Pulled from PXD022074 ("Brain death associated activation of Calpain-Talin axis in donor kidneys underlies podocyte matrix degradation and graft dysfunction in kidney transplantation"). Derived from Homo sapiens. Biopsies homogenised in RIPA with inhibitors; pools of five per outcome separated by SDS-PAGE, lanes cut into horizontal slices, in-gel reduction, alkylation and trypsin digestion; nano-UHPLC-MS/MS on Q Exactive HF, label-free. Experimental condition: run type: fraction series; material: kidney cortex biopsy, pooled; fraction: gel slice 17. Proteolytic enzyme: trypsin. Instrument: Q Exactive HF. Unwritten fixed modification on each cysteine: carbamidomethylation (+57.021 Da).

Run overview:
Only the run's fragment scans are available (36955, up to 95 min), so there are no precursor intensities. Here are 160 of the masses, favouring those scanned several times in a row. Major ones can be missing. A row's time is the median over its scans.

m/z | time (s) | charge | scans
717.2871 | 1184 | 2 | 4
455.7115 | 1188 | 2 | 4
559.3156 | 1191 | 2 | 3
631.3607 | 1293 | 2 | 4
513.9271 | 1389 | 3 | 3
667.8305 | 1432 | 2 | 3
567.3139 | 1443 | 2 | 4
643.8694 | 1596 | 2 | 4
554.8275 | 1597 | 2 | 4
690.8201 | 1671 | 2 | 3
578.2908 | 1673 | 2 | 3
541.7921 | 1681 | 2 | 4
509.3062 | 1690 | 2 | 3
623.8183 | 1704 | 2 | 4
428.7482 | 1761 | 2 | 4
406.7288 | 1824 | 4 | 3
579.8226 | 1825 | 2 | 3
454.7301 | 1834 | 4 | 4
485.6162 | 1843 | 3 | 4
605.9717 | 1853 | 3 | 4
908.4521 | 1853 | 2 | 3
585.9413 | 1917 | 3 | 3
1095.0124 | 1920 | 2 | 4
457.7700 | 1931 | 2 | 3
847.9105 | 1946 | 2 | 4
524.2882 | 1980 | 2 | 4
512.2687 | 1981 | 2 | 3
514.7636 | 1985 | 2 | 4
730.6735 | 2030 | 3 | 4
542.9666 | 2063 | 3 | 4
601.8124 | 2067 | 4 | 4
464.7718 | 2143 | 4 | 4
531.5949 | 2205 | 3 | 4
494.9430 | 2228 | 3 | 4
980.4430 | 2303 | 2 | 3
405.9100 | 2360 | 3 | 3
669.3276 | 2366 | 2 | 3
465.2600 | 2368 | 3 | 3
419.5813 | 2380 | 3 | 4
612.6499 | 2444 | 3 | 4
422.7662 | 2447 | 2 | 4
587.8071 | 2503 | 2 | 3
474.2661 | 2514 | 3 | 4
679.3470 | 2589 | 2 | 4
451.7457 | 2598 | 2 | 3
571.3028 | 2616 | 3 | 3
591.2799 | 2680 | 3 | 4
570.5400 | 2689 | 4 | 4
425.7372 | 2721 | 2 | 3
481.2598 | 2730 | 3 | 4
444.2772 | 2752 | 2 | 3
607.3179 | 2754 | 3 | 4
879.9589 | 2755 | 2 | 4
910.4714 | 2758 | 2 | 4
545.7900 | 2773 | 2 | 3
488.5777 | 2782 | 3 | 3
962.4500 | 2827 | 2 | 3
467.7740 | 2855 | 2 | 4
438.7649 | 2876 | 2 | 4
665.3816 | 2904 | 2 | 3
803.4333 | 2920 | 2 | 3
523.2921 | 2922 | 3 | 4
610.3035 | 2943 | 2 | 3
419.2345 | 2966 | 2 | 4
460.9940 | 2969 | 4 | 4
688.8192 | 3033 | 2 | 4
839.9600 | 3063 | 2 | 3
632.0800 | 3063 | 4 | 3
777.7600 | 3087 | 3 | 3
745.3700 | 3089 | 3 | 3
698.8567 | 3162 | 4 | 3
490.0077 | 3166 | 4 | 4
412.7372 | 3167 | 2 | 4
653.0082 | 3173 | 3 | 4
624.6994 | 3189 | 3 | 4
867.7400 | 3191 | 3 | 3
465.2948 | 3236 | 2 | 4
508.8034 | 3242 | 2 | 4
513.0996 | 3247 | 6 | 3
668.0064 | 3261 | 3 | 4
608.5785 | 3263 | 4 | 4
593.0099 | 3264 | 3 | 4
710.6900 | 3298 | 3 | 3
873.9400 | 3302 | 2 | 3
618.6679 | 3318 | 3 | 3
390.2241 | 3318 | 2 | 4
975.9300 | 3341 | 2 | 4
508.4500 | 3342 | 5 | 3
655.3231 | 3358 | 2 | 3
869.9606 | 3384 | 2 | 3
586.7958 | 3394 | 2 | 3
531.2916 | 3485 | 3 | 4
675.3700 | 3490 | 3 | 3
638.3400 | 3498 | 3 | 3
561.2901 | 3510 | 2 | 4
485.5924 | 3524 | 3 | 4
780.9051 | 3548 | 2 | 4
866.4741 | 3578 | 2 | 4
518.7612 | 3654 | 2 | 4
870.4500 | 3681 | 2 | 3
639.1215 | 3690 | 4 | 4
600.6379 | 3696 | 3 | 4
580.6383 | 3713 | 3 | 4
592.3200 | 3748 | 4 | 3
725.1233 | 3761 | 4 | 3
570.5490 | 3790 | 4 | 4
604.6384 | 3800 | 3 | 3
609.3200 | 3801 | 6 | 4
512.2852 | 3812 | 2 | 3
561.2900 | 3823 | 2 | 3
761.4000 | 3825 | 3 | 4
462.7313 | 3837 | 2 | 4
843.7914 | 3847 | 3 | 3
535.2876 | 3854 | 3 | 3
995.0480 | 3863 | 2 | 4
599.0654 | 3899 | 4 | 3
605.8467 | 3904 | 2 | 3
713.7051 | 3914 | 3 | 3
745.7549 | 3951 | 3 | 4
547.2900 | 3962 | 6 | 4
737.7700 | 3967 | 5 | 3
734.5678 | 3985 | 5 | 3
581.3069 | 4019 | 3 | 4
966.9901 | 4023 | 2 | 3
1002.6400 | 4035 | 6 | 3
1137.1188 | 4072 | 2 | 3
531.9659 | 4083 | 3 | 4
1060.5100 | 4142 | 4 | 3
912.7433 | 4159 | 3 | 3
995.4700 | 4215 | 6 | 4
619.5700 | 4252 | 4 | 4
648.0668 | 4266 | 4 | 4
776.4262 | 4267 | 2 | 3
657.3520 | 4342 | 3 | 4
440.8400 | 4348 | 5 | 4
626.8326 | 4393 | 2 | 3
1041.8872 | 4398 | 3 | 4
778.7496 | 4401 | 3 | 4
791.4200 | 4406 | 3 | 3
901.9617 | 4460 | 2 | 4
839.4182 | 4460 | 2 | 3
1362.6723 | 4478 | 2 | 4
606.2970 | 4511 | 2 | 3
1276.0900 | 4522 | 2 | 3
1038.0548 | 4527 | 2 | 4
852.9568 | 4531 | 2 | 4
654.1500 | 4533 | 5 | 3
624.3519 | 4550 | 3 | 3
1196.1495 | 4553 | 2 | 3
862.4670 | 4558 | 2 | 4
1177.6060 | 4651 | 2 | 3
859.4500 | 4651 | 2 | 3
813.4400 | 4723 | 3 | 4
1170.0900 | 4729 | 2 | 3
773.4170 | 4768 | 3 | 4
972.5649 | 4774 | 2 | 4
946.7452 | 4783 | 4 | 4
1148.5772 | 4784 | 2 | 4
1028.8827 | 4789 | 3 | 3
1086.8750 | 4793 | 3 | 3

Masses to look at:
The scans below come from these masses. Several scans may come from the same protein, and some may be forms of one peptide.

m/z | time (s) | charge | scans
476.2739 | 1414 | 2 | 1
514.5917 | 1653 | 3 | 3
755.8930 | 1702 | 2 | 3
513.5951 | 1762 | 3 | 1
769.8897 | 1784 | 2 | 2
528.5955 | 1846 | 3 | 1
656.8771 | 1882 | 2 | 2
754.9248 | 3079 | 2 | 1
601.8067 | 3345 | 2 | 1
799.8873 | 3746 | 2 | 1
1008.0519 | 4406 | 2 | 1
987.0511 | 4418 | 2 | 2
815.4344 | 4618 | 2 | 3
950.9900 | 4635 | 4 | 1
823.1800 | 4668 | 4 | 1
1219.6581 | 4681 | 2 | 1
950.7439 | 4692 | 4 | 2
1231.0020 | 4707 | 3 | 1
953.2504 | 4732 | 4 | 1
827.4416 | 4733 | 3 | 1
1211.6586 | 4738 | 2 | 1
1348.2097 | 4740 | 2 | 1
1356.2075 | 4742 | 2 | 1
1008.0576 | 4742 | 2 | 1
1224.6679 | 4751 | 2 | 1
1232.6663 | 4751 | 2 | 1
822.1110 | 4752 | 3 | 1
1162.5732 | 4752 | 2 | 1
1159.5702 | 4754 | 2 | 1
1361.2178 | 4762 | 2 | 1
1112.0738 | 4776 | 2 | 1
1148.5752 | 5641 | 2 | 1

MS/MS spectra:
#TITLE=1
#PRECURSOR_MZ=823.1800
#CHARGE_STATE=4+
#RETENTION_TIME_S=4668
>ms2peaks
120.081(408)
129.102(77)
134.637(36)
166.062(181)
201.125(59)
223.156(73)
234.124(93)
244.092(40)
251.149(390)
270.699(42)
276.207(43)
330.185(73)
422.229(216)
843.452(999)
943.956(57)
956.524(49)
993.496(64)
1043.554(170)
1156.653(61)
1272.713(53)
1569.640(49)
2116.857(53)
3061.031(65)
Interpreted peaks:
- y7, 843.45
- y7^2+, 422.23
- y8 +L, 956.52
- y9 +S, 1043.55
- y10 +L, 1156.65
- b2 +IH, 251.15
- b17^2+, 943.96
- b18^2+ +V, 993.50
- a2, 223.16
- int(LS), 201.13
- int(EN), 244.09
- imm. F, 120.08
Proposed sequence: IHPVSTMVKGMYGIENEVFLSLPCILNAR selected as M+1 (0.90)
From: L-lactate dehydrogenase B chain (LDHB, P07195)

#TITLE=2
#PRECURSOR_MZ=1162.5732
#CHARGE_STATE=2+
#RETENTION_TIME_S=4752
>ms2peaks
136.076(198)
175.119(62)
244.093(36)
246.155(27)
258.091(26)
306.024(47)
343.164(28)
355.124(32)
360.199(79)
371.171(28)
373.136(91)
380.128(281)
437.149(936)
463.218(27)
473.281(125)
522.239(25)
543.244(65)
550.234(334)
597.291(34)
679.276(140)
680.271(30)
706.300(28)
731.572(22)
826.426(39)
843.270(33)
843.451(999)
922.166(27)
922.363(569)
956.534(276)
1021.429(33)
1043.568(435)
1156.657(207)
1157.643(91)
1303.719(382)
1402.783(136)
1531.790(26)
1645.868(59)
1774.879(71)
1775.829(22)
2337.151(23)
Interpreted peaks:
- y1 +R, 175.12
- y2 +A, 246.16
- y3 +N, 360.20
- y4 +L, 473.28
- y7 +PCI, 843.45
- y8 +L, 956.53
- y9 +S, 1043.57
- y10 +L, 1156.66
- y11 +F, 1303.72
- y12 +V, 1402.78
- y14 +NE, 1645.87
- b3 +(+27.99)-GMY, 380.13
- b4 +G, 437.15
- b5 +I, 550.23
- b6 +E, 679.28
- b8 +NE, 922.36
- b9 +V, 1021.43
- y7-NH3, 826.43
- a5, 522.24
- int(EN), 244.09
- int(PC), 258.09
- int(NEV), 343.16
- int(ENE-H2O), 355.12
- int(ENE), 373.14
- int(YGIE), 463.22
- imm. Y, 136.08
Proposed sequence: (+27.99)-GMYGIENEVFLSLPCILNAR (0.90)
From: L-lactate dehydrogenase B chain (LDHB, P07195)

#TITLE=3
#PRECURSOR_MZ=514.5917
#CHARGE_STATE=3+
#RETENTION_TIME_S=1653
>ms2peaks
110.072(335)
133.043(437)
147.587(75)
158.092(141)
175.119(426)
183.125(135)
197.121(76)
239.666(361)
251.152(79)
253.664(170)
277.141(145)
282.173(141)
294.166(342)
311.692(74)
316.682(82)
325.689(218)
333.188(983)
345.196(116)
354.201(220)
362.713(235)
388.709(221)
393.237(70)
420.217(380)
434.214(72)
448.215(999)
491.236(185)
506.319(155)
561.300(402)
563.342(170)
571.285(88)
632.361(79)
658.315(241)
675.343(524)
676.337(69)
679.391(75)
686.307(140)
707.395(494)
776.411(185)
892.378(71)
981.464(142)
Interpreted peaks:
- y1 +R, 175.12
- y3 +SA, 333.19
- y4 +D, 448.22
- y5 +L, 561.30
- y6 +N, 675.34
- b2 +HR, 294.17
- b2^2+, 147.59
- b3 +V, 393.24
- b3^2+, 197.12
- b4 +I, 506.32
- b4^2+, 253.66
- b5 +G, 563.34
- b5^2+, 282.17
- b6^2+ +S, 325.69
- b7 +G, 707.40
- b7^2+, 354.20
- b8^2+ +C, 434.21
- b9 +N, 981.46
- b9^2+, 491.24
- y1-NH3, 158.09
- y6-NH3, 658.32
- b2-NH3, 277.14
- b6-H2O, 632.36
- b6-H2O^2+, 316.68
- b7-H2O^2+, 345.20
- imm. H, 110.07
- imm. C(cam), 133.04
Proposed sequence: HRVIGSGCNLDSAR (0.99)
From: L-lactate dehydrogenase B chain (LDHB, P07195)

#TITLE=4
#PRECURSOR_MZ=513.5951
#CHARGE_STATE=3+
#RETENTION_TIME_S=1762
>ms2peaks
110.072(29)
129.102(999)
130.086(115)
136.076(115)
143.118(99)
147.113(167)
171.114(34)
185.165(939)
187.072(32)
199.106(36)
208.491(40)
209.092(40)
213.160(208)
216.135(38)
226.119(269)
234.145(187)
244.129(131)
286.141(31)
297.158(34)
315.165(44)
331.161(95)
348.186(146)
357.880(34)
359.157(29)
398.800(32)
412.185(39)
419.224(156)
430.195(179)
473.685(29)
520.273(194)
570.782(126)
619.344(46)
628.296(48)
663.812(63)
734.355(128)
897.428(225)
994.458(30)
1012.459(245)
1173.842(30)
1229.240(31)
Interpreted peaks:
- y1 +K, 147.11
- y2 +S, 234.15
- y3 +N, 348.19
- y4 +A, 419.22
- y5 +T, 520.27
- y6 +V, 619.34
- y8 +YS(+27.99), 897.43
- y9 +D, 1012.46
- y10^2+ +K, 570.78
- y11^2+ +D, 628.30
- y12^2+ +A, 663.81
- b2 +IV, 213.16
- y1-H2O, 129.10
- y1-NH3, 130.09
- y2-H2O, 216.14
- y3-NH3, 331.16
- y9-H2O, 994.46
- a2, 185.17
- int(VA-CO), 143.12
- int(VA), 171.11
- int(AD), 187.07
- int(DK), 244.13
- int(VAD), 286.14
- int(ADK), 315.17
- int(DKD), 359.16
- int(ADKD), 430.20
- imm. Y, 136.08
Proposed sequence: IVADKDYS(+27.99)VTANSK (0.90)
From: L-lactate dehydrogenase B chain (LDHB, P07195)

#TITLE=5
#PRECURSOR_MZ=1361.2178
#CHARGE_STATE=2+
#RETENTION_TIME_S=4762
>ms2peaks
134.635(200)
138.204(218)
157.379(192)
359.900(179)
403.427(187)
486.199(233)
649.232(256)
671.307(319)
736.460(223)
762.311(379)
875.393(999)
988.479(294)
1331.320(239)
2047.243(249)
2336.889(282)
Interpreted peaks:
- b5, 649.23
- b6 +I, 762.31
- b7 +I, 875.39
- b8 +I, 988.48
- int(PDCI), 486.20
Proposed sequence: (+26.02)-YSPDCIIIVVSNPVDILTYVTWK (0.40)
From: L-lactate dehydrogenase B chain (LDHB, P07195), if the peptide is right

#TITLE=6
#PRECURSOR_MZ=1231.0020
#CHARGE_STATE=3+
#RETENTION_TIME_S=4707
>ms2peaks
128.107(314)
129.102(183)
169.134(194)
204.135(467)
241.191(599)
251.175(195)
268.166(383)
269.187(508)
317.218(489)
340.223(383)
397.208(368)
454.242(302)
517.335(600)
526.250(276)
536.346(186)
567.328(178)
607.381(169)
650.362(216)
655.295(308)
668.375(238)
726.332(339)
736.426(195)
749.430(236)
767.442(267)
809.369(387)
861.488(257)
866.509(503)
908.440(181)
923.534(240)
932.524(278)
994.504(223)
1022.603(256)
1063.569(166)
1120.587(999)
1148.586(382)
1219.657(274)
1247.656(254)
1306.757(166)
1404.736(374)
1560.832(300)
Interpreted peaks:
- y2 +GK, 204.14
- y3 +L, 317.22
- y5 +SI, 517.34
- y8 +CAI, 861.49
- y9 +A, 932.52
- y10 +M, 1063.57
- y11 +G, 1120.59
- y12 +V, 1219.66
- y14 +GQ, 1404.74
- y16 +GV, 1560.83
- b2 +(+42.01)-LI, 269.19
- b3 +A, 340.22
- b5 +PV, 536.35
- b6 +A, 607.38
- b7 +E, 736.43
- b9 +EE, 994.50
- y1-H2O, 129.10
- b2-H2O, 251.18
- b11-H2O, 1148.59
- b12-H2O, 1247.66
- a1, 128.11
- a2, 241.19
- int(APV), 268.17
- int(PVAE), 397.21
- int(PNNK), 454.24
- int(PVAEE), 526.25
- int(PNNKI), 567.33
- int(PVAEEE), 655.30
- int(PNNKIT), 668.38
Proposed sequence: (+42.01)-LIAPVAEEEATVPNNKITVVGVGQVGMACAISILGK (0.40)
From: L-lactate dehydrogenase B chain (LDHB, P07195), if the peptide is right

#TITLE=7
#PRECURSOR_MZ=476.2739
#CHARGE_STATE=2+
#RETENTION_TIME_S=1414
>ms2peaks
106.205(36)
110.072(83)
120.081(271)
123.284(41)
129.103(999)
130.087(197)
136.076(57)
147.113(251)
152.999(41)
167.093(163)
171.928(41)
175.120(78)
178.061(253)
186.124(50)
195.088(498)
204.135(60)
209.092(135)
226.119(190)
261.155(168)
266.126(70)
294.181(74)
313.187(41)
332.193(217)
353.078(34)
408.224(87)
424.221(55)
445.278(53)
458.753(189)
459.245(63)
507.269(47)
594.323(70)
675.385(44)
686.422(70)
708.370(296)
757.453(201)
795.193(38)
Interpreted peaks: none made
Proposed sequence: no confident match

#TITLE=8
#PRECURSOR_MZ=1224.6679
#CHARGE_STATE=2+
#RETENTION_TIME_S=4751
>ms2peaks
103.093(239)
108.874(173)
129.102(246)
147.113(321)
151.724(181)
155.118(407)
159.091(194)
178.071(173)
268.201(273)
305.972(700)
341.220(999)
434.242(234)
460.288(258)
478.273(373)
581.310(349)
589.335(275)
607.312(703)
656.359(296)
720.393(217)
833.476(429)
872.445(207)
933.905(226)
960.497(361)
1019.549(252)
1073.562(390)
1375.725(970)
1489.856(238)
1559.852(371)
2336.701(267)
Interpreted peaks:
- y1 +K, 147.11
- y4 +SML, 478.27
- y5 +E, 607.31
- y6 +I, 720.39
- y7 +L, 833.48
- y9 +AD, 1019.55
- y13, 1375.73
- y15 +AI, 1559.85
- b2 +(+26.02)-LK, 268.20
- b5 +GYT, 589.34
- b8 +NWA, 960.50
- b9 +I, 1073.56
- y1-H2O, 129.10
- b7-NH3, 872.45
- imm. W, 159.09
Proposed sequence: (+26.02)-LKGYTNWAIGLSVADLIESMLK (0.80)
From: L-lactate dehydrogenase B chain (LDHB, P07195), if the peptide is right

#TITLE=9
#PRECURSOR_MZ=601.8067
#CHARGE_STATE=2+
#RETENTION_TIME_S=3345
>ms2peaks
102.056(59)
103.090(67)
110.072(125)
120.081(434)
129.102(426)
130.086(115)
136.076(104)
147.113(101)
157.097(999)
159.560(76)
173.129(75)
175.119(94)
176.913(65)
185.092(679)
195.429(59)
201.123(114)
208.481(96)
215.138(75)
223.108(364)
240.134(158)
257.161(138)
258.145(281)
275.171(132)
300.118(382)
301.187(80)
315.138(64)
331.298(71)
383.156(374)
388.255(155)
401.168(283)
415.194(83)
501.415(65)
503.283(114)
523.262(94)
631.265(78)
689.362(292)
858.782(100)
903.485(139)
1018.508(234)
Interpreted peaks:
- y1 +K, 147.11
- y2 +Q, 275.17
- y3 +I, 388.26
- y4 +D, 503.28
- y5 +W, 689.36
- y7 +TL, 903.49
- y8 +D, 1018.51
- b2 +(+26.02)-SA, 185.09
- b3 +D, 300.12
- b4 +T, 401.17
- y1-H2O, 129.10
- y1-NH3, 130.09
- y2-H2O, 257.16
- y2-NH3, 258.15
- b4-H2O, 383.16
- a2, 157.10
- int(TL), 215.14
- int(LWD), 415.19
Proposed sequence: (+26.02)-SADTLWDIQK (0.90)
From: L-lactate dehydrogenase B chain (LDHB, P07195)

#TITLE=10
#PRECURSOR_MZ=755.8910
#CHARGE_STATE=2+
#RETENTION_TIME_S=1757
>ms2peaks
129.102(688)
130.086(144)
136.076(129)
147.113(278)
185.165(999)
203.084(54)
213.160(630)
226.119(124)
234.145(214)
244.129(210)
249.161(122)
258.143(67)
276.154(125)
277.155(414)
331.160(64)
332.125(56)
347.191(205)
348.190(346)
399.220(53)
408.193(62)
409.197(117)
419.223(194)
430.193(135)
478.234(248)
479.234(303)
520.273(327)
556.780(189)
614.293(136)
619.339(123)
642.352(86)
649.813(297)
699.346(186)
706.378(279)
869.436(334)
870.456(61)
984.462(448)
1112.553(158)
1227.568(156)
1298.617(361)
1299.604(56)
Relative to scan 4, this peptide measures about 28.00 Da lighter. Shared peaks include that scan's b2, y1, y2, y3, y4, y5 and y6. Shifted by that mass, divided by the ion's charge: that scan's y8 to 869.44, y9 to 984.46, y10^2+ to 556.78, y11^2+ to 614.29, y12^2+ to 649.81.
Interpreted peaks:
- y1 +K, 147.11
- y2 +S, 234.15
- y3 +N, 348.19
- y4 +A, 419.22
- y5 +T, 520.27
- y6 +V, 619.34
- y7 +S, 706.38
- y8 +Y, 869.44
- y9 +D, 984.46
- y10 +K, 1112.55
- y10^2+, 556.78
- y11 +D, 1227.57
- y11^2+, 614.29
- y12 +A, 1298.62
- y12^2+, 649.81
- y13^2+ +V, 699.35
- b2 +IV, 213.16
- b4 +AD, 399.22
- b6 +KD, 642.35
- y1-H2O, 129.10
- y1-NH3, 130.09
- y3-NH3, 331.16
- a2, 185.17
- int(DK), 244.13
- int(ADKD), 430.19
- imm. Y, 136.08
Proposed sequence: IVADKDYSVTANSK (0.99)
From: L-lactate dehydrogenase B chain (LDHB, P07195)

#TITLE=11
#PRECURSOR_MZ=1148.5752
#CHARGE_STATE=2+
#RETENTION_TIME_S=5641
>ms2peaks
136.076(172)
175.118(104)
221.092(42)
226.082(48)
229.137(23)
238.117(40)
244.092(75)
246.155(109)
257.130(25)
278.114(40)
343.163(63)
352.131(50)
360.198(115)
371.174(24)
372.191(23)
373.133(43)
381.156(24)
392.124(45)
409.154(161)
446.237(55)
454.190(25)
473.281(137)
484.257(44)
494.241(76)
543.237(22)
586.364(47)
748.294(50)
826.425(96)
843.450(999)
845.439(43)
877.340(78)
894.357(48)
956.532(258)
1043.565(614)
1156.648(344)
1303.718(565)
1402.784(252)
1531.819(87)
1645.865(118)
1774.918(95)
Relative to scan 2, the neutral mass is about 28.00 Da lighter. Recurring here: scan 2's y4, y7, y8, y9, y10, y11, y12 and y14. Shifted by that mass: that scan's b3 to 352.13, b4 to 409.15, b8 to 894.36.
Interpreted peaks:
- y1 +R, 175.12
- y2 +A, 246.16
- y3 +N, 360.20
- y4 +L, 473.28
- y5 +I, 586.36
- y7 +PC, 843.45
- y8 +L, 956.53
- y9 +S, 1043.57
- y10 +L, 1156.65
- y11 +F, 1303.72
- y12 +V, 1402.78
- y13 +E, 1531.82
- y14 +N, 1645.87
- y15 +E, 1774.92
- b3 +GMY, 352.13
- b4 +G, 409.15
- b8, 894.36
- y7-NH3, 826.43
- b7-NH3, 748.29
- b8-NH3, 877.34
- a4, 381.16
- int(YG), 221.09
- int(EN-H2O), 226.08
- int(EN), 244.09
- int(NEV), 343.16
- int(LPC), 371.17
- int(ENE), 373.13
- int(LPCI), 484.26
- imm. Y, 136.08
Proposed sequence: GMYGIENEVFLSLPCILNAR (0.99)
From: L-lactate dehydrogenase B chain (LDHB, P07195)

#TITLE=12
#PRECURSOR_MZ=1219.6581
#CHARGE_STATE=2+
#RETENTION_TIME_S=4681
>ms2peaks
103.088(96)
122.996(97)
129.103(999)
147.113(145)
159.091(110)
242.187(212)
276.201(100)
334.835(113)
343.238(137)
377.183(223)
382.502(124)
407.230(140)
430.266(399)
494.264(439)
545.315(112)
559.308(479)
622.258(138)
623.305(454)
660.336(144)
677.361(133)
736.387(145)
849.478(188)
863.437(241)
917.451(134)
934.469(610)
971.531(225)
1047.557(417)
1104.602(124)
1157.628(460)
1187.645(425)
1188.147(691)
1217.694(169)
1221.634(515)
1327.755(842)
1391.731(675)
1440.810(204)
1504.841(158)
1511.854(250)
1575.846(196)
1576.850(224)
Interpreted peaks:
- y1 +K, 147.11
- y3 +M(+15.99)L, 407.23
- y4 +S, 494.26
- y5 +E, 623.31
- y6 +I, 736.39
- y7 +L, 849.48
- y11, 1221.63
- y13 +GL, 1391.73
- y14 +I, 1504.84
- y15 +A, 1575.85
- b2 +LK, 242.19
- b6, 677.36
- b7 +W, 863.44
- b8 +A, 934.47
- b9 +I, 1047.56
- b10 +G, 1104.60
- y1-H2O, 129.10
- y4-CH4SO, 430.27
- y5-CH4SO, 559.31
- y9-CH4SO, 971.53
- y15-CH4SO, 1511.85
- b5-H2O, 545.32
- b6-NH3, 660.34
- b8-NH3, 917.45
- p-CH4SO^2+, 1187.65
- imm. W, 159.09
- p-CH4SO^2+ isotope, 1188.15
- y15 isotope, 1576.85
Proposed sequence: LKGYTNWAIGLSVADLIESM(+15.99)LK (0.99)
From: L-lactate dehydrogenase B chain (LDHB, P07195)

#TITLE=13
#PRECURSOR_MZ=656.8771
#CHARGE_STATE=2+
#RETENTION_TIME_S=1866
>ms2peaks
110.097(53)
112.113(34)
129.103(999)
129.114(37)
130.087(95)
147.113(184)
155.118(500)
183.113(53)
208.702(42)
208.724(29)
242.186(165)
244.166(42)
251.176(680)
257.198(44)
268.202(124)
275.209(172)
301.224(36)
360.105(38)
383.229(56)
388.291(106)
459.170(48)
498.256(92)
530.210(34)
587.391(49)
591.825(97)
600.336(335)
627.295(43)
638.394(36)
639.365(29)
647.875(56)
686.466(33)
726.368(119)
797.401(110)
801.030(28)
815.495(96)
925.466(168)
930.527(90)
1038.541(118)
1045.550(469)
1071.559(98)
Interpreted peaks:
- y1 +K, 147.11
- y2 +K, 275.21
- y3 +L, 388.29
- y5 +AQ, 587.39
- y6 +V, 686.47
- y7 +E, 815.50
- y8 +D, 930.53
- y9 +D, 1045.55
- b2 +(+26.02)-LK, 268.20
- b3 +D, 383.23
- b4 +D, 498.26
- b5 +E, 627.30
- b6 +V, 726.37
- b7 +A, 797.40
- b8 +Q, 925.47
- b9 +L, 1038.54
- y1-H2O, 129.10
- y1-NH3, 130.09
- y2-H2O, 257.20
- b2-NH3, 251.18
- a1, 112.11
- p-H2O^2+, 647.88
- int(LK), 242.19
- int(DDE), 360.11
- int(DDEV), 459.17
Proposed sequence: (+26.02)-LKDDEVAQLKK (0.60)
From: L-lactate dehydrogenase B chain (LDHB, P07195), if the peptide is right

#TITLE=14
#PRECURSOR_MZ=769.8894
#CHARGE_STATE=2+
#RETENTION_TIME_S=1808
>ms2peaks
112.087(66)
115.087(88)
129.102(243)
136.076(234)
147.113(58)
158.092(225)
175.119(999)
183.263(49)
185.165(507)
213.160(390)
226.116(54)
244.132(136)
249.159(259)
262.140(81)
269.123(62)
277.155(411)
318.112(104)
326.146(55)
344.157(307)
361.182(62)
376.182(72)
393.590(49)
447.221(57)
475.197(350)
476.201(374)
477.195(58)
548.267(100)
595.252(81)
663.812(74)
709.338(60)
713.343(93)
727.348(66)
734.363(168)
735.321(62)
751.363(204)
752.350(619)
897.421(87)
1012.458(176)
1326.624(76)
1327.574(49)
The same neutral mass as scan 4, in a different charge state. A modification may sit on another residue here, which would move the fragments between the two sites. Recurring here: that scan's b2, y1, y8, y9 and y12^2+.
Interpreted peaks:
- y1 +K, 147.11
- y2 +S(+27.99), 262.14
- y3 +N, 376.18
- y4 +A, 447.22
- y5 +T, 548.27
- y7 +SV, 734.36
- y8 +Y, 897.42
- y9 +D, 1012.46
- y12 +ADK, 1326.62
- y12^2+, 663.81
- y13^2+ +V, 713.34
- b2 +IV, 213.16
- y1-H2O, 129.10
- y2-H2O, 244.13
- a2, 185.17
- imm. Y, 136.08
Proposed sequence: IVADKDYSVTANS(+27.99)K (0.90)
From: L-lactate dehydrogenase B chain (LDHB, P07195)

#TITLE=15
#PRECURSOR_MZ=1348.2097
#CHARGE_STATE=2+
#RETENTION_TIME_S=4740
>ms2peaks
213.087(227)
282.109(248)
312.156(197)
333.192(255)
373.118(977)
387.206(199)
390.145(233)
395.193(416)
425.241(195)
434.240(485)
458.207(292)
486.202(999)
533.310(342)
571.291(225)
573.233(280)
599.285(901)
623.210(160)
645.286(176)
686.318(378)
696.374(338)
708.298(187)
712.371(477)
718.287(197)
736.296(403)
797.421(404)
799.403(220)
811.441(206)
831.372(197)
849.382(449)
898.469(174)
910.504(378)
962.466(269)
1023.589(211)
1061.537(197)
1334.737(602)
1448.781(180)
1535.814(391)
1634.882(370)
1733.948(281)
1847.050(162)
Interpreted peaks:
- y2 +WK, 333.19
- y3 +T, 434.24
- y4 +V, 533.31
- y5 +Y, 696.37
- y6 +T, 797.42
- y7 +L, 910.50
- y8 +I, 1023.59
- y11 +PVD, 1334.74
- y12 +N, 1448.78
- y13 +S, 1535.81
- y14 +V, 1634.88
- y15 +V, 1733.95
- b5, 623.21
- b6 +I, 736.30
- b7 +I, 849.38
- b8 +I, 962.47
- b9 +V, 1061.54
- b6-H2O, 718.29
- b7-H2O, 831.37
- int(PD), 213.09
- int(PVD), 312.16
- int(PDC), 373.12
- int(CII), 387.21
- int(PVDI), 425.24
- int(PDCI), 486.20
- int(PDCII), 599.29
- int(PDCIII), 712.37
Proposed sequence: YSPDCIIIVVSNPVDILTYVTWK (0.99)
From: L-lactate dehydrogenase B chain (LDHB, P07195)

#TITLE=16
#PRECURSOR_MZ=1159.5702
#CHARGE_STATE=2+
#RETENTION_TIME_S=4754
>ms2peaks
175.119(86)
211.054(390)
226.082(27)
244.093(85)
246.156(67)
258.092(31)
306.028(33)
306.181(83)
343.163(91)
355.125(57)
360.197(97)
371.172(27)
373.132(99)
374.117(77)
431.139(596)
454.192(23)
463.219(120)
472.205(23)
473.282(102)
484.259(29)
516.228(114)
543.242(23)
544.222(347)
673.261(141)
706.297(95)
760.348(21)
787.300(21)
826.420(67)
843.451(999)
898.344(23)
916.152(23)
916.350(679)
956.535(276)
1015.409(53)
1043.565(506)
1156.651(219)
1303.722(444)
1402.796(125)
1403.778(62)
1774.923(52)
Interpreted peaks: none made
Proposed sequence: unidentified

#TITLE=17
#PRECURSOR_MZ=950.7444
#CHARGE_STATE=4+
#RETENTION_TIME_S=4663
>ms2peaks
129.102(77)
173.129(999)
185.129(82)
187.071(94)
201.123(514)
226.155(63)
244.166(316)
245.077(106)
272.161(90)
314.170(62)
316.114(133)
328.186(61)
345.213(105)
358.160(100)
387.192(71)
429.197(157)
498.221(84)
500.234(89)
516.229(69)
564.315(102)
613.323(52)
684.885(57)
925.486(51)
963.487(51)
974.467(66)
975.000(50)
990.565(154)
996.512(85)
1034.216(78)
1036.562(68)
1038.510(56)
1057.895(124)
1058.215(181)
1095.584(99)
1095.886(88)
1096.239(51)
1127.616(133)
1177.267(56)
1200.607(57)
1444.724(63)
Interpreted peaks:
- y2 +PK, 244.17
- y3 +T, 345.21
- y9, 990.57
- y10 +H, 1127.62
- y10^2+, 564.32
- y12^2+ +LQ, 684.89
- y17^2+, 974.47
- y18^2+ +K, 1038.51
- y25^2+, 1444.72
- y25^3+, 963.49
- y26^3+ +V, 996.51
- y27^3+ +L, 1034.22
- y28^3+ +A, 1057.90
- y29^3+ +L, 1095.58
- y32^3+ +ADE, 1200.61
- b2 +SL, 201.12
- b3 +A, 272.16
- b4 +D, 387.19
- b5 +E, 516.23
- y1-H2O, 129.10
- y2-H2O, 226.16
- y3-NH3, 328.19
- b5-H2O, 498.22
- a2, 173.13
- int(LA), 185.13
- int(AD), 187.07
- int(DE), 245.08
- int(ELA), 314.17
- int(ADE), 316.11
- int(DEL), 358.16
- int(LADE), 429.20
Proposed sequence: SLADELALVDVLEDKLKGEM(+15.99)MDLQHGSLFLQTPK (0.50); else SLADELALVDVLEDKLKGEMM(+15.99)DLQHGSLFLQTPK (0.40)
The site of the modification is ambiguous.
From: L-lactate dehydrogenase B chain (LDHB, P07195)

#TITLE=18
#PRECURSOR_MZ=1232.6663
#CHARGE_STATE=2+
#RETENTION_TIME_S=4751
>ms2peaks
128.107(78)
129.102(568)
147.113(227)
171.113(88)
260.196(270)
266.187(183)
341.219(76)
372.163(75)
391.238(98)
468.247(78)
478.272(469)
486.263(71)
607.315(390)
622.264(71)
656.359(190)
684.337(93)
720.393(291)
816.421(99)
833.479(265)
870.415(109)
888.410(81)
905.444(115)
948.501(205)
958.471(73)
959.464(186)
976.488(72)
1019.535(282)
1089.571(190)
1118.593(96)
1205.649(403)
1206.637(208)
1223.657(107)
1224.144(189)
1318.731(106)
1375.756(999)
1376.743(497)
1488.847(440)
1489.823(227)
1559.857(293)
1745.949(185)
Interpreted peaks:
- y1 +K, 147.11
- y2 +L, 260.20
- y3 +M, 391.24
- y4 +S, 478.27
- y5 +E, 607.32
- y6 +I, 720.39
- y7 +L, 833.48
- y8 +D, 948.50
- y9 +A, 1019.54
- y10 +V, 1118.59
- y11 +S, 1205.65
- y12 +L, 1318.73
- y13 +G, 1375.76
- y14 +I, 1488.85
- y15 +A, 1559.86
- y16 +W, 1745.95
- b3 +(+42.01)-LKG, 341.22
- b7, 905.44
- b8 +A, 976.49
- b9 +I, 1089.57
- b15^2+, 816.42
- y1-H2O, 129.10
- b2-H2O, 266.19
- b4-H2O, 486.26
- b7-NH3, 888.41
- b8-H2O, 958.47
- b8-NH3, 959.46
- a1, 128.11
- p-H2O^2+, 1223.66
- p-NH3^2+, 1224.14
- int(IG), 171.11
Proposed sequence: (+42.01)-LKGYTNWAIGLSVADLIESMLK (0.80); else LK(+42.01)GYTNWAIGLSVADLIESMLK (0.05)
The site of the modification is ambiguous.
From: L-lactate dehydrogenase B chain (LDHB, P07195)

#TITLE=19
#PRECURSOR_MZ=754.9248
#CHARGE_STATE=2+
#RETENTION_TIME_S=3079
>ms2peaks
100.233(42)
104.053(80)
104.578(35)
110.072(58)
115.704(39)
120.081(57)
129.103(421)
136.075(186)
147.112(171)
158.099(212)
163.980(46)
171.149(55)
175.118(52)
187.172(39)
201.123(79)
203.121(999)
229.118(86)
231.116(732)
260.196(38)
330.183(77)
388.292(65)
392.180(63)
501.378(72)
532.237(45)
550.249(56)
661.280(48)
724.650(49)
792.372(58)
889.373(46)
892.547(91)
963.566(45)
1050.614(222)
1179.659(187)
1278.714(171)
Interpreted peaks:
- y1 +K, 147.11
- y2 +L, 260.20
- y3 +K, 388.29
- y4 +I, 501.38
- y7 +YEV, 892.55
- y9 +SA, 1050.61
- y10 +E, 1179.66
- y11 +V, 1278.71
- b2 +MV, 231.12
- b3 +V, 330.18
- y1-H2O, 129.10
- a2, 203.12
- int(VE-CO), 201.12
- int(VE), 229.12
- int(YEV), 392.18
- imm. M, 104.05
- imm. Y, 136.08
Proposed sequence: MVVESAYEVIKLK (0.99)
From: L-lactate dehydrogenase B chain (LDHB, P07195)

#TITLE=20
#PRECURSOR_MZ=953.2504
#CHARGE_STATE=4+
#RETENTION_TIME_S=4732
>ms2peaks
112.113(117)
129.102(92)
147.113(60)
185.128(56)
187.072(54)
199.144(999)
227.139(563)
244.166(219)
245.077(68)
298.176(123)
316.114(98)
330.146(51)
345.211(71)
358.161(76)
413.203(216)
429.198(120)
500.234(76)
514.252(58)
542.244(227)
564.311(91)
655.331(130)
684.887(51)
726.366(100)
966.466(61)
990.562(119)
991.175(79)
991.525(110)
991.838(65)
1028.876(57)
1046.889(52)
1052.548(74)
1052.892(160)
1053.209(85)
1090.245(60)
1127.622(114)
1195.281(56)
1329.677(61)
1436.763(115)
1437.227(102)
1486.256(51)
Interpreted peaks:
- y1 +K, 147.11
- y2 +P, 244.17
- y3 +T, 345.21
- y9, 990.56
- y10 +H, 1127.62
- y10^2+, 564.31
- y12^2+ +LQ, 684.89
- y17^2+, 966.47
- y23^2+, 1329.68
- y26^2+ +VDV, 1486.26
- y26^3+, 991.18
- y27^3+ +L, 1028.88
- y28^3+ +A, 1052.55
- y29^3+ +L, 1090.25
- y32^3+ +ADE, 1195.28
- b2 +(+26.02)-SL, 227.14
- b3 +A, 298.18
- b4 +D, 413.20
- b5 +E, 542.24
- b6 +L, 655.33
- b7 +A, 726.37
- y1-H2O, 129.10
- a2, 199.14
- a5, 514.25
- int(LA), 185.13
- int(AD), 187.07
- int(DE), 245.08
- int(ADE), 316.11
- int(DEL), 358.16
- int(LADE), 429.20
Proposed sequence: (+26.02)-SLADELALVDVLEDKLKGEMMDLQHGSLFLQTPK (0.40)
From: L-lactate dehydrogenase B chain (LDHB, P07195), if the peptide is right

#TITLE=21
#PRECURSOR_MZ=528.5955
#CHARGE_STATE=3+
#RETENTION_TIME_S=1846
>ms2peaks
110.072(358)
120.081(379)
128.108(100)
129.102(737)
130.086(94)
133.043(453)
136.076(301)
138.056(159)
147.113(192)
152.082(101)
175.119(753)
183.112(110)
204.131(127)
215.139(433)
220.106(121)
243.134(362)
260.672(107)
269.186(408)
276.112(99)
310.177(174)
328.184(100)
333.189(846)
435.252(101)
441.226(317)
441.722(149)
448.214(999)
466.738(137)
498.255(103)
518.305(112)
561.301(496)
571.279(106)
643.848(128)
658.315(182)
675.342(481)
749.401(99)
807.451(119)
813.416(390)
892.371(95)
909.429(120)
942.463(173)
Relative to scan 3, this peptide measures about 42.01 Da heavier. The peaks in common include scan 3's y1, y3, y4, y5 and y6. Moved by the same mass: scan 3's b3 to 435.25, b7 to 749.40.
Interpreted peaks:
- y1 +R, 175.12
- y3 +SA, 333.19
- y4 +D, 448.21
- y5 +L, 561.30
- y6 +N, 675.34
- b3 +(+42.01)-HRV, 435.25
- b7, 749.40
- b8 +C, 909.43
- y6-NH3, 658.32
- a1, 152.08
- imm. H, 110.07
- imm. C(cam), 133.04
Proposed sequence: (+42.01)-HRVIGSGCNLDSAR (0.65)
From: L-lactate dehydrogenase B chain (LDHB, P07195), if the peptide is right

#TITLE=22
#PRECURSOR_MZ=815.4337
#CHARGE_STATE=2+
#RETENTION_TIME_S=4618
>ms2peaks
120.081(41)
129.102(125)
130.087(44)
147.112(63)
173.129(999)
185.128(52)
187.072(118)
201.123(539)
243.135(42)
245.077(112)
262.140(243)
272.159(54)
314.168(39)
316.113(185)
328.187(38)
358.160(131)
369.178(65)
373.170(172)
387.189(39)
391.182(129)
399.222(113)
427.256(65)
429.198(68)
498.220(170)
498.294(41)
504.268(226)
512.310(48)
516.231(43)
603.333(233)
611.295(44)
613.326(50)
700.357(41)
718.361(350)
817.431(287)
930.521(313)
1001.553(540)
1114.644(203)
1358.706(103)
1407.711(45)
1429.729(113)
Interpreted peaks:
- y1 +K, 147.11
- y2 +D, 262.14
- y3 +E, 391.18
- y4 +L, 504.27
- y5 +V, 603.33
- y6 +D, 718.36
- y7 +V, 817.43
- y8 +L, 930.52
- y9 +A, 1001.55
- y10 +L, 1114.64
- y12 +DE, 1358.71
- y13 +A, 1429.73
- b2 +SL, 201.12
- b3 +A, 272.16
- b4 +D, 387.19
- b5 +E, 516.23
- b7 +LA, 700.36
- y1-H2O, 129.10
- y1-NH3, 130.09
- y3-H2O, 373.17
- b4-H2O, 369.18
- b5-H2O, 498.22
- b6-H2O, 611.30
- a2, 173.13
- int(LA), 185.13
- int(AD), 187.07
- int(EL), 243.14
- int(DE), 245.08
- int(ADE), 316.11
- int(LVD), 328.19
- int(DEL), 358.16
- int(ALVD), 399.22
- int(ELAL), 427.26
- int(LADE), 429.20
Proposed sequence: SLADELALVDVLEDK (0.99)
From: L-lactate dehydrogenase B chain (LDHB, P07195)

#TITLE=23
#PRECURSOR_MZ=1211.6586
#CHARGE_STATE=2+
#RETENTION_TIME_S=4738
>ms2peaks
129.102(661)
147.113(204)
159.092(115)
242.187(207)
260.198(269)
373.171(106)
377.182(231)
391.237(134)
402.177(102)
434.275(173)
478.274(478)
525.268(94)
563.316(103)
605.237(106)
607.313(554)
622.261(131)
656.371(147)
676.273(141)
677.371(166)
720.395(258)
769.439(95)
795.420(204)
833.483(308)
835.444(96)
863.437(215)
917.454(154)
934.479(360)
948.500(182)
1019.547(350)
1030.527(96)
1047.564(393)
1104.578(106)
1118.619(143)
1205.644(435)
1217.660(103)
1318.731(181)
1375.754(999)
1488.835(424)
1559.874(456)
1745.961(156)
Compared with scan 12, this peptide measures about 16.00 Da lighter. Shared peaks include that scan's b2, b7, b8, b9, b10 and y1. Moved by the same mass: scan 12's y3 to 391.24, y4 to 478.27, y5 to 607.31, y6 to 720.40, y7 to 833.48.
Interpreted peaks:
- y1 +K, 147.11
- y2 +L, 260.20
- y3 +M, 391.24
- y4 +S, 478.27
- y5 +E, 607.31
- y6 +I, 720.40
- y7 +L, 833.48
- y8 +D, 948.50
- y9 +A, 1019.55
- y10 +V, 1118.62
- y11 +S, 1205.64
- y12 +L, 1318.73
- y13 +G, 1375.75
- y14 +I, 1488.84
- y15 +A, 1559.87
- y16 +W, 1745.96
- b2 +LK, 242.19
- b5 +GYT, 563.32
- b7 +NW, 863.44
- b8 +A, 934.48
- b9 +I, 1047.56
- b10 +G, 1104.58
- b11 +L, 1217.66
- b15^2+, 795.42
- y1-H2O, 129.10
- b8-NH3, 917.45
- b9-NH3, 1030.53
- a7, 835.44
- int(SVAD), 373.17
- int(TNW), 402.18
- imm. W, 159.09
Proposed sequence: LKGYTNWAIGLSVADLIESMLK (0.99)
From: L-lactate dehydrogenase B chain (LDHB, P07195)

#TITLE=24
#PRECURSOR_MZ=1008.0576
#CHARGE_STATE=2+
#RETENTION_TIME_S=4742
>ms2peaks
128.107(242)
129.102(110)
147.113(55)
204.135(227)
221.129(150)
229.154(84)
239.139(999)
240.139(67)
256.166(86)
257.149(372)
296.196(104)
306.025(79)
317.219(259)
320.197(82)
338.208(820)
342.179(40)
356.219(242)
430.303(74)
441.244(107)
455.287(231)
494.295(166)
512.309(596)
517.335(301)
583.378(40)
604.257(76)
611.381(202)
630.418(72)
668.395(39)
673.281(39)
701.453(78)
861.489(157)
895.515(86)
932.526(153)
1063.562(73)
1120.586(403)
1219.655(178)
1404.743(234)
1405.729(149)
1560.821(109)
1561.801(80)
Interpreted peaks:
- y1 +K, 147.11
- y2 +G, 204.14
- y3 +L, 317.22
- y4 +I, 430.30
- y5 +S, 517.34
- y6 +I, 630.42
- y7 +A, 701.45
- y8 +C, 861.49
- y9 +A, 932.53
- y10 +M, 1063.56
- y11 +G, 1120.59
- y12 +V, 1219.66
- y14 +GQ, 1404.74
- y16 +GV, 1560.82
- b2 +(+42.01)-IT, 257.15
- b3 +V, 356.22
- b4 +V, 455.29
- b5 +G, 512.31
- b6 +V, 611.38
- b7 +G, 668.40
- y1-H2O, 129.10
- b2-H2O, 239.14
- b3-H2O, 338.21
- b5-H2O, 494.30
- a1, 128.11
- a2, 229.15
- a6, 583.38
- int(VVG), 256.17
- int(GVGQ), 342.18
Proposed sequence: (+42.01)-ITVVGVGQVGMACAISILGK (0.85)
From: L-lactate dehydrogenase B chain (LDHB, P07195)

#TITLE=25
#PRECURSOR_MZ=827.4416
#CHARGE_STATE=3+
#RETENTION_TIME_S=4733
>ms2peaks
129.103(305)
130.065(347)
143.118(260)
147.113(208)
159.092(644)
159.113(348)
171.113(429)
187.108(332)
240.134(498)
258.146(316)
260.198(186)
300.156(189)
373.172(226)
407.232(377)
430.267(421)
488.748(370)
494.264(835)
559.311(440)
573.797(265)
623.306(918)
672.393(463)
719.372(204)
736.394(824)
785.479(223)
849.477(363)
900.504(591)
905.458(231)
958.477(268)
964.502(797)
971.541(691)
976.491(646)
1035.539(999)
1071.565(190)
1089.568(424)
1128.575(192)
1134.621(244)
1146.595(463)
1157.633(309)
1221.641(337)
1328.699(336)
Against scan 12, this peptide measures about 42.00 Da heavier. Shared peaks include that scan's y1, y3, y4, y5, y6, y7 and y11. Shifted by that mass: scan 12's b6 to 719.37, b7 to 905.46, b8 to 976.49, b9 to 1089.57, b10 to 1146.60.
Interpreted peaks:
- y1 +K, 147.11
- y2 +L, 260.20
- y3 +M(+15.99), 407.23
- y4 +S, 494.26
- y5 +E, 623.31
- y6 +I, 736.39
- y7 +L, 849.48
- y8 +D, 964.50
- y9 +A, 1035.54
- y11 +SV, 1221.64
- b3^2+ +(+42.01)-LKG, 171.11
- b6 +YTN, 719.37
- b7 +W, 905.46
- b8 +A, 976.49
- b8^2+, 488.75
- b9 +I, 1089.57
- b10 +G, 1146.60
- b10^2+, 573.80
- y1-H2O, 129.10
- y4-CH4SO, 430.27
- y5-CH4SO, 559.31
- y6-CH4SO, 672.39
- y7-CH4SO, 785.48
- y8-CH4SO, 900.50
- y9-CH4SO, 971.54
- b8-H2O, 958.48
- b9-H2O, 1071.57
- b10-H2O, 1128.58
- b12-H2O, 1328.70
- int(SV-CO), 159.11
- int(SV), 187.11
- int(GLS-H2O), 240.13
- int(GLS), 258.15
- int(ADL), 300.16
- int(SVAD), 373.17
- imm. W, 159.09
Proposed sequence: (+42.01)-LKGYTNWAIGLSVADLIESM(+15.99)LK (0.65)
From: L-lactate dehydrogenase B chain (LDHB, P07195), if the peptide is right

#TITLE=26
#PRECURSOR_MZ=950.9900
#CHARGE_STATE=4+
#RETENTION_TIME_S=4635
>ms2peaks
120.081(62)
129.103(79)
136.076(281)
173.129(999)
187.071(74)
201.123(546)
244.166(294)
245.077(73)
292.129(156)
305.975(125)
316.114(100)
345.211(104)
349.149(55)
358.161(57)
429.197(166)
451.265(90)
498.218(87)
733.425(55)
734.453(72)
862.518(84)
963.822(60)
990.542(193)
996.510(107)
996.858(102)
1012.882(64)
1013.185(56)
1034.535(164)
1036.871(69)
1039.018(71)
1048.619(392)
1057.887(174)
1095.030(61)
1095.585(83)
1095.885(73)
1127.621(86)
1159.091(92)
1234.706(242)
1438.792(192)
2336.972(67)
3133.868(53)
Interpreted peaks:
- y2 +PK, 244.17
- y3 +T, 345.21
- y6 +FLQ, 733.43
- y10, 1127.62
- y18^2+, 1039.02
- y25^3+, 963.82
- y26^3+ +V, 996.86
- y27^3+ +L, 1034.54
- b2 +SL, 201.12
- b21^2+, 1159.09
- y1-H2O, 129.10
- b5-H2O, 498.22
- a2, 173.13
- int(AD), 187.07
- int(DE), 245.08
- int(ADE), 316.11
- int(DEL), 358.16
- int(LADE), 429.20
- imm. F, 120.08
Proposed sequence: SLADELALVDVLEDKLKGEMM(+15.99)DLQ(+0.98)HGSLFLQTPK (0.35); else SLADELALVDVLEDKLKGEM(+15.99)MDLQ(+0.98)HGSLFLQTPK (0.30); else SLADELALVDVLEDKLKGEM(+15.99)MDLQHGSLFLQTPK selected as M+1 (0.20)
From: L-lactate dehydrogenase B chain (LDHB, P07195)

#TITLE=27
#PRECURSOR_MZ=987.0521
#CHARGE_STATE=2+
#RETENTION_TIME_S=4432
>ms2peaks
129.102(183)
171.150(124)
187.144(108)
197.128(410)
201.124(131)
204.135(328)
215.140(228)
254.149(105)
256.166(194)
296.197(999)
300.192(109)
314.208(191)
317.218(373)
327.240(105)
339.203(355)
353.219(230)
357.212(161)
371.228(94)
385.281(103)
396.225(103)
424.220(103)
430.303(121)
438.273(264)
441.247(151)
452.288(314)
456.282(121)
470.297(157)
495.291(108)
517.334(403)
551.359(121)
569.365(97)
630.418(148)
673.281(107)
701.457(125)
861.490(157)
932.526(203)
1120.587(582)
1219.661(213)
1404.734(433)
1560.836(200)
Relative to scan 24, this peptide measures about 42.01 Da lighter. Recurring here: scan 24's y6, y7, y8, y9, y11, y12, y14 and y16. Moved by the same mass: scan 24's b2 to 215.14, b3 to 314.21, b5 to 470.30, b6 to 569.37.
Interpreted peaks:
- y2 +GK, 204.14
- y3 +L, 317.22
- y4 +I, 430.30
- y5 +S, 517.33
- y6 +I, 630.42
- y7 +A, 701.46
- y8 +C, 861.49
- y9 +A, 932.53
- y11 +GM, 1120.59
- y12 +V, 1219.66
- y14 +GQ, 1404.73
- y16 +GV, 1560.84
- b2 +IT, 215.14
- b3 +V, 314.21
- b5 +VG, 470.30
- b6 +V, 569.37
- y1-H2O, 129.10
- y3-NH3, 300.19
- b2-H2O, 197.13
- b3-H2O, 296.20
- b5-H2O, 452.29
- b6-H2O, 551.36
- a2, 187.14
- int(TV), 201.12
- int(VVG), 256.17
- int(TVVG), 357.21
- int(SILG), 371.23
Proposed sequence: ITVVGVGQVGMACAISILGK (0.99)
From: L-lactate dehydrogenase B chain (LDHB, P07195)

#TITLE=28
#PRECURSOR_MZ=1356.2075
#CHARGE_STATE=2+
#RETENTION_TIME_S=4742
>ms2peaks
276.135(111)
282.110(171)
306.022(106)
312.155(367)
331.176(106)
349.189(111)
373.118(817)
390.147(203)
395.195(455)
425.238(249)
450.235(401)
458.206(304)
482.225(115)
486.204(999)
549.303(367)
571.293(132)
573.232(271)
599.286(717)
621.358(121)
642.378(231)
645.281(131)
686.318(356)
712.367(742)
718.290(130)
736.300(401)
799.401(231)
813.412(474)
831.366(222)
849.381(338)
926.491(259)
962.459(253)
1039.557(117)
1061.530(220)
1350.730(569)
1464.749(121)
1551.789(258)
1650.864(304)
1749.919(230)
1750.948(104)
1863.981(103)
Relative to scan 15, this peptide measures about 16.00 Da heavier. The peaks in common include that scan's b6, b7, b8 and b9. Moved by the same mass: that scan's y2 to 349.19, y3 to 450.24, y4 to 549.30, y5 to 712.37, y6 to 813.41.
Interpreted peaks:
- y2 +W(+15.99)K, 349.19
- y3 +T, 450.24
- y4 +V, 549.30
- y5 +Y, 712.37
- y6 +T, 813.41
- y7 +L, 926.49
- y11, 1350.73
- y12 +N, 1464.75
- y13 +S, 1551.79
- y14 +V, 1650.86
- y15 +V, 1749.92
- b6, 736.30
- b7 +I, 849.38
- b8 +I, 962.46
- b9 +V, 1061.53
- y2-H2O, 331.18
- b6-H2O, 718.29
- b7-H2O, 831.37
- int(PVD), 312.16
- int(PDC), 373.12
- int(PVDI), 425.24
- int(PDCI), 486.20
- int(PDCII), 599.29
Proposed sequence: YSPDCIIIVVSNPVDILTYVTW(+15.99)K (0.75)
From: L-lactate dehydrogenase B chain (LDHB, P07195), if the peptide is right

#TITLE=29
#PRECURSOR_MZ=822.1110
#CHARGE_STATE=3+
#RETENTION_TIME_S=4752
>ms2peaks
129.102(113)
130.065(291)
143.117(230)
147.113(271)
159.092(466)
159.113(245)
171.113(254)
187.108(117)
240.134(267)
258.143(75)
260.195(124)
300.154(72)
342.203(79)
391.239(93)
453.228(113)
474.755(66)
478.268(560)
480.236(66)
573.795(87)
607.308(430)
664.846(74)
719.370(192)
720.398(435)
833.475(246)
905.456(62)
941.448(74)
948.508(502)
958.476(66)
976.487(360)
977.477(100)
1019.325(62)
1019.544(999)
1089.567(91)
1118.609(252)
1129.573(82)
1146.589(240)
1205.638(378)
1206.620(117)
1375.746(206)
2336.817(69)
Relative to scan 23, this peptide measures about 42.01 Da heavier. Shared peaks include scan 23's y5, y6, y7, y8, y9, y10, y11 and y13. Shifted by that mass: that scan's b7 to 905.46, b8 to 976.49, b9 to 1089.57, b10 to 1146.59.
Interpreted peaks:
- y1 +K, 147.11
- y2 +L, 260.20
- y3 +M, 391.24
- y4 +S, 478.27
- y5 +E, 607.31
- y6 +I, 720.40
- y7 +L, 833.48
- y8 +D, 948.51
- y8^2+, 474.76
- y9 +A, 1019.54
- y10 +V, 1118.61
- y11 +S, 1205.64
- y13 +GL, 1375.75
- b3^2+ +(+42.01)-LKG, 171.11
- b6 +YTN, 719.37
- b7 +W, 905.46
- b7^2+, 453.23
- b8 +A, 976.49
- b9 +I, 1089.57
- b10 +G, 1146.59
- b10^2+, 573.80
- y1-H2O, 129.10
- b8-H2O, 958.48
- b8-NH3^2+, 480.24
- b10-NH3, 1129.57
- b12-H2O^2+, 664.85
- int(SV-CO), 159.11
- int(SV), 187.11
- int(GLS-H2O), 240.13
- int(GLS), 258.14
- int(ADL), 300.15
- int(DLI), 342.20
- imm. W, 159.09
Proposed sequence: (+42.01)-LKGYTNWAIGLSVADLIESMLK (0.75)
From: L-lactate dehydrogenase B chain (LDHB, P07195), if the peptide is right

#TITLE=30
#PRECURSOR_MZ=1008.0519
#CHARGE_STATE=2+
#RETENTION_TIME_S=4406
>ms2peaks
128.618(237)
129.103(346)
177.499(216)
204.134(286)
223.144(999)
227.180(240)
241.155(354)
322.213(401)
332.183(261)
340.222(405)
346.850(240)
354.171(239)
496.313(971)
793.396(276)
Interpreted peaks:
- y2 +GK, 204.13
- b2 +(+26.02)-IT, 241.16
- b3 +V, 340.22
- b5 +VG, 496.31
- y1-H2O, 129.10
- b2-H2O, 223.14
- b3-H2O, 322.21
Proposed sequence: (+26.02)-ITVVGVGQVGM(+15.99)ACAISILGK (0.40)
From: L-lactate dehydrogenase B chain (LDHB, P07195), if the peptide is right

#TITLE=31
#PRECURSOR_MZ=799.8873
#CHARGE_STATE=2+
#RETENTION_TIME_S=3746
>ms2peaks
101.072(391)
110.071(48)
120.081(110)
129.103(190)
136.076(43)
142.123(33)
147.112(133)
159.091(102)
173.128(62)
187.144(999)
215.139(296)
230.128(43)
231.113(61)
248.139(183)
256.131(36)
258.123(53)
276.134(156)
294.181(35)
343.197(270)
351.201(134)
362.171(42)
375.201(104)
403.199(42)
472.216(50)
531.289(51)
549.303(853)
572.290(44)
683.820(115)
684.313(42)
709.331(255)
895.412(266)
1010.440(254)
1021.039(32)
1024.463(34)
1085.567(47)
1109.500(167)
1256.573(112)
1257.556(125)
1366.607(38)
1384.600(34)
Interpreted peaks:
- y1 +K, 147.11
- y2 +F, 294.18
- y3 +G, 351.20
- y5 +PT, 549.30
- y6 +C, 709.33
- y7 +W, 895.41
- y8 +D, 1010.44
- y9 +V, 1109.50
- y10 +F, 1256.57
- b2 +TI, 215.14
- b3 +Q, 343.20
- y1-H2O, 129.10
- y5-H2O, 531.29
- y11-H2O^2+, 683.82
- y11-NH3^2+, 684.31
- a2, 187.14
- int(QF-CO), 248.14
- int(PTG), 256.13
- int(QF), 276.13
- int(FVD), 362.17
- int(QFV), 375.20
- int(PTGF), 403.20
- imm. Q, 101.07
- imm. F, 120.08
- imm. W, 159.09
Proposed sequence: TIQFVDWCPTGFK (0.99)
From: Tubulin alpha-1A chain (TUBA1A, Q71U36) (or a close relative)

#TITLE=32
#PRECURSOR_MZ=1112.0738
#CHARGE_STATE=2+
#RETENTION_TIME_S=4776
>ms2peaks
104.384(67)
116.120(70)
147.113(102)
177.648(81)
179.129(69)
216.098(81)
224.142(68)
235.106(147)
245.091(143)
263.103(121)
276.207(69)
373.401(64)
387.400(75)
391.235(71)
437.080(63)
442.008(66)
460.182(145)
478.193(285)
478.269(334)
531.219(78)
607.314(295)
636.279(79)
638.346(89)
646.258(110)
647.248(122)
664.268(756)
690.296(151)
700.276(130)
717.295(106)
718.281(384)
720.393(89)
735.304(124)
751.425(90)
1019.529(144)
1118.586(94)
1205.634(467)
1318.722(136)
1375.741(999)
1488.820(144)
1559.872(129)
Interpreted peaks:
- y1 +K, 147.11
- y3 +ML, 391.24
- y4 +S, 478.27
- y5 +E, 607.31
- y6 +I, 720.39
- y9 +ADL, 1019.53
- y10 +V, 1118.59
- y11 +S, 1205.63
- y12 +L, 1318.72
- y13 +G, 1375.74
- y14 +I, 1488.82
- y15 +A, 1559.87
- b2 +(+42.01)-GY, 263.10
- b4 +TN, 478.19
- b5 +W, 664.27
- b6 +A, 735.30
- b2-H2O, 245.09
- b4-H2O, 460.18
- b5-H2O, 646.26
- b5-NH3, 647.25
- b6-H2O, 717.30
- b6-NH3, 718.28
- a2, 235.11
- a5, 636.28
- int(TN), 216.10
Proposed sequence: (+42.01)-GYTNWAIGLSVADLIESMLK (0.45)
From: L-lactate dehydrogenase B chain (LDHB, P07195), if the peptide is right

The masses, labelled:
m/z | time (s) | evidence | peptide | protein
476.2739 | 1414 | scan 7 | unassigned | -
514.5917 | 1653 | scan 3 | HRVIGSGCNLDSAR | LDHB
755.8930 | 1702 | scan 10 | IVADKDYSVTANSK | LDHB
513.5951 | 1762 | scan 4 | IVADKDYS(+27.99)VTANSK | LDHB
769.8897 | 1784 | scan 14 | IVADKDYSVTANS(+27.99)K | LDHB
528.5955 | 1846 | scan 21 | (+42.01)-HRVIGSGCNLDSAR (uncertain) | LDHB, if the peptide is right
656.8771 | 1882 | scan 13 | (+26.02)-LKDDEVAQLKK (uncertain) | LDHB, if the peptide is right
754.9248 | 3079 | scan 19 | MVVESAYEVIKLK | LDHB
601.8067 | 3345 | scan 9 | (+26.02)-SADTLWDIQK | LDHB
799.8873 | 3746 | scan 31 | TIQFVDWCPTGFK | TUBA1A (or a close relative)
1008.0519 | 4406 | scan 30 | (+26.02)-ITVVGVGQVGM(+15.99)ACAISILGK (only a guess) | LDHB, if the peptide is right
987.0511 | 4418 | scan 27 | ITVVGVGQVGMACAISILGK | LDHB
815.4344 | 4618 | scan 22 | SLADELALVDVLEDK | LDHB
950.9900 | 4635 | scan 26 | SLADELALVDVLEDKLKGEMM(+15.99)DLQ(+0.98)HGSLFLQTPK (modification uncertain) | LDHB
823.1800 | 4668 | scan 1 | IHPVSTMVKGMYGIENEVFLSLPCILNAR selected as M+1 | LDHB
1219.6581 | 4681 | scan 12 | LKGYTNWAIGLSVADLIESM(+15.99)LK | LDHB
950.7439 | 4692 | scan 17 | SLADELALVDVLEDKLKGEM(+15.99)MDLQHGSLFLQTPK (site uncertain) | LDHB
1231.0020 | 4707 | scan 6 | (+42.01)-LIAPVAEEEATVPNNKITVVGVGQVGMACAISILGK (only a guess) | LDHB, if the peptide is right
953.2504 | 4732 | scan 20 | (+26.02)-SLADELALVDVLEDKLKGEMMDLQHGSLFLQTPK (only a guess) | LDHB, if the peptide is right
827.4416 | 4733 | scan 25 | (+42.01)-LKGYTNWAIGLSVADLIESM(+15.99)LK (uncertain) | LDHB, if the peptide is right
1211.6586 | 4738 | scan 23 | LKGYTNWAIGLSVADLIESMLK | LDHB
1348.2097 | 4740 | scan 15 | YSPDCIIIVVSNPVDILTYVTWK | LDHB
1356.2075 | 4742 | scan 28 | YSPDCIIIVVSNPVDILTYVTW(+15.99)K (uncertain) | LDHB, if the peptide is right
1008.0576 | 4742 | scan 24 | (+42.01)-ITVVGVGQVGMACAISILGK | LDHB
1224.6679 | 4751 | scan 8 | (+26.02)-LKGYTNWAIGLSVADLIESMLK (uncertain) | LDHB, if the peptide is right
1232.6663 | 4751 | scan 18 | (+42.01)-LKGYTNWAIGLSVADLIESMLK (site uncertain) | LDHB
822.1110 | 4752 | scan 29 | (+42.01)-LKGYTNWAIGLSVADLIESMLK (uncertain) | LDHB, if the peptide is right
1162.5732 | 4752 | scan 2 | (+27.99)-GMYGIENEVFLSLPCILNAR | LDHB
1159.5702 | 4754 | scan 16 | unassigned | -
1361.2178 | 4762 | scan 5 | (+26.02)-YSPDCIIIVVSNPVDILTYVTWK (only a guess) | LDHB, if the peptide is right
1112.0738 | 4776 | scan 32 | (+42.01)-GYTNWAIGLSVADLIESMLK (only a guess) | LDHB, if the peptide is right
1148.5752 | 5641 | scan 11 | GMYGIENEVFLSLPCILNAR | LDHB

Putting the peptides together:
- Scans 1, 2, 3, 4, 9, 10, 11, 12, 14, 15, 17, 18, 19, 22, 23, 24, 26 and 27: 11 peptides of L-lactate dehydrogenase B chain (LDHB, P07195). These scans cover residues 24-91, 128-150, 157-170, 234-266, 271-299 and 320-329 of its 334 residues. Scans 5, 6, 8, 13, 20, 21, 25, 28, 29, 30 and 32 may belong here too.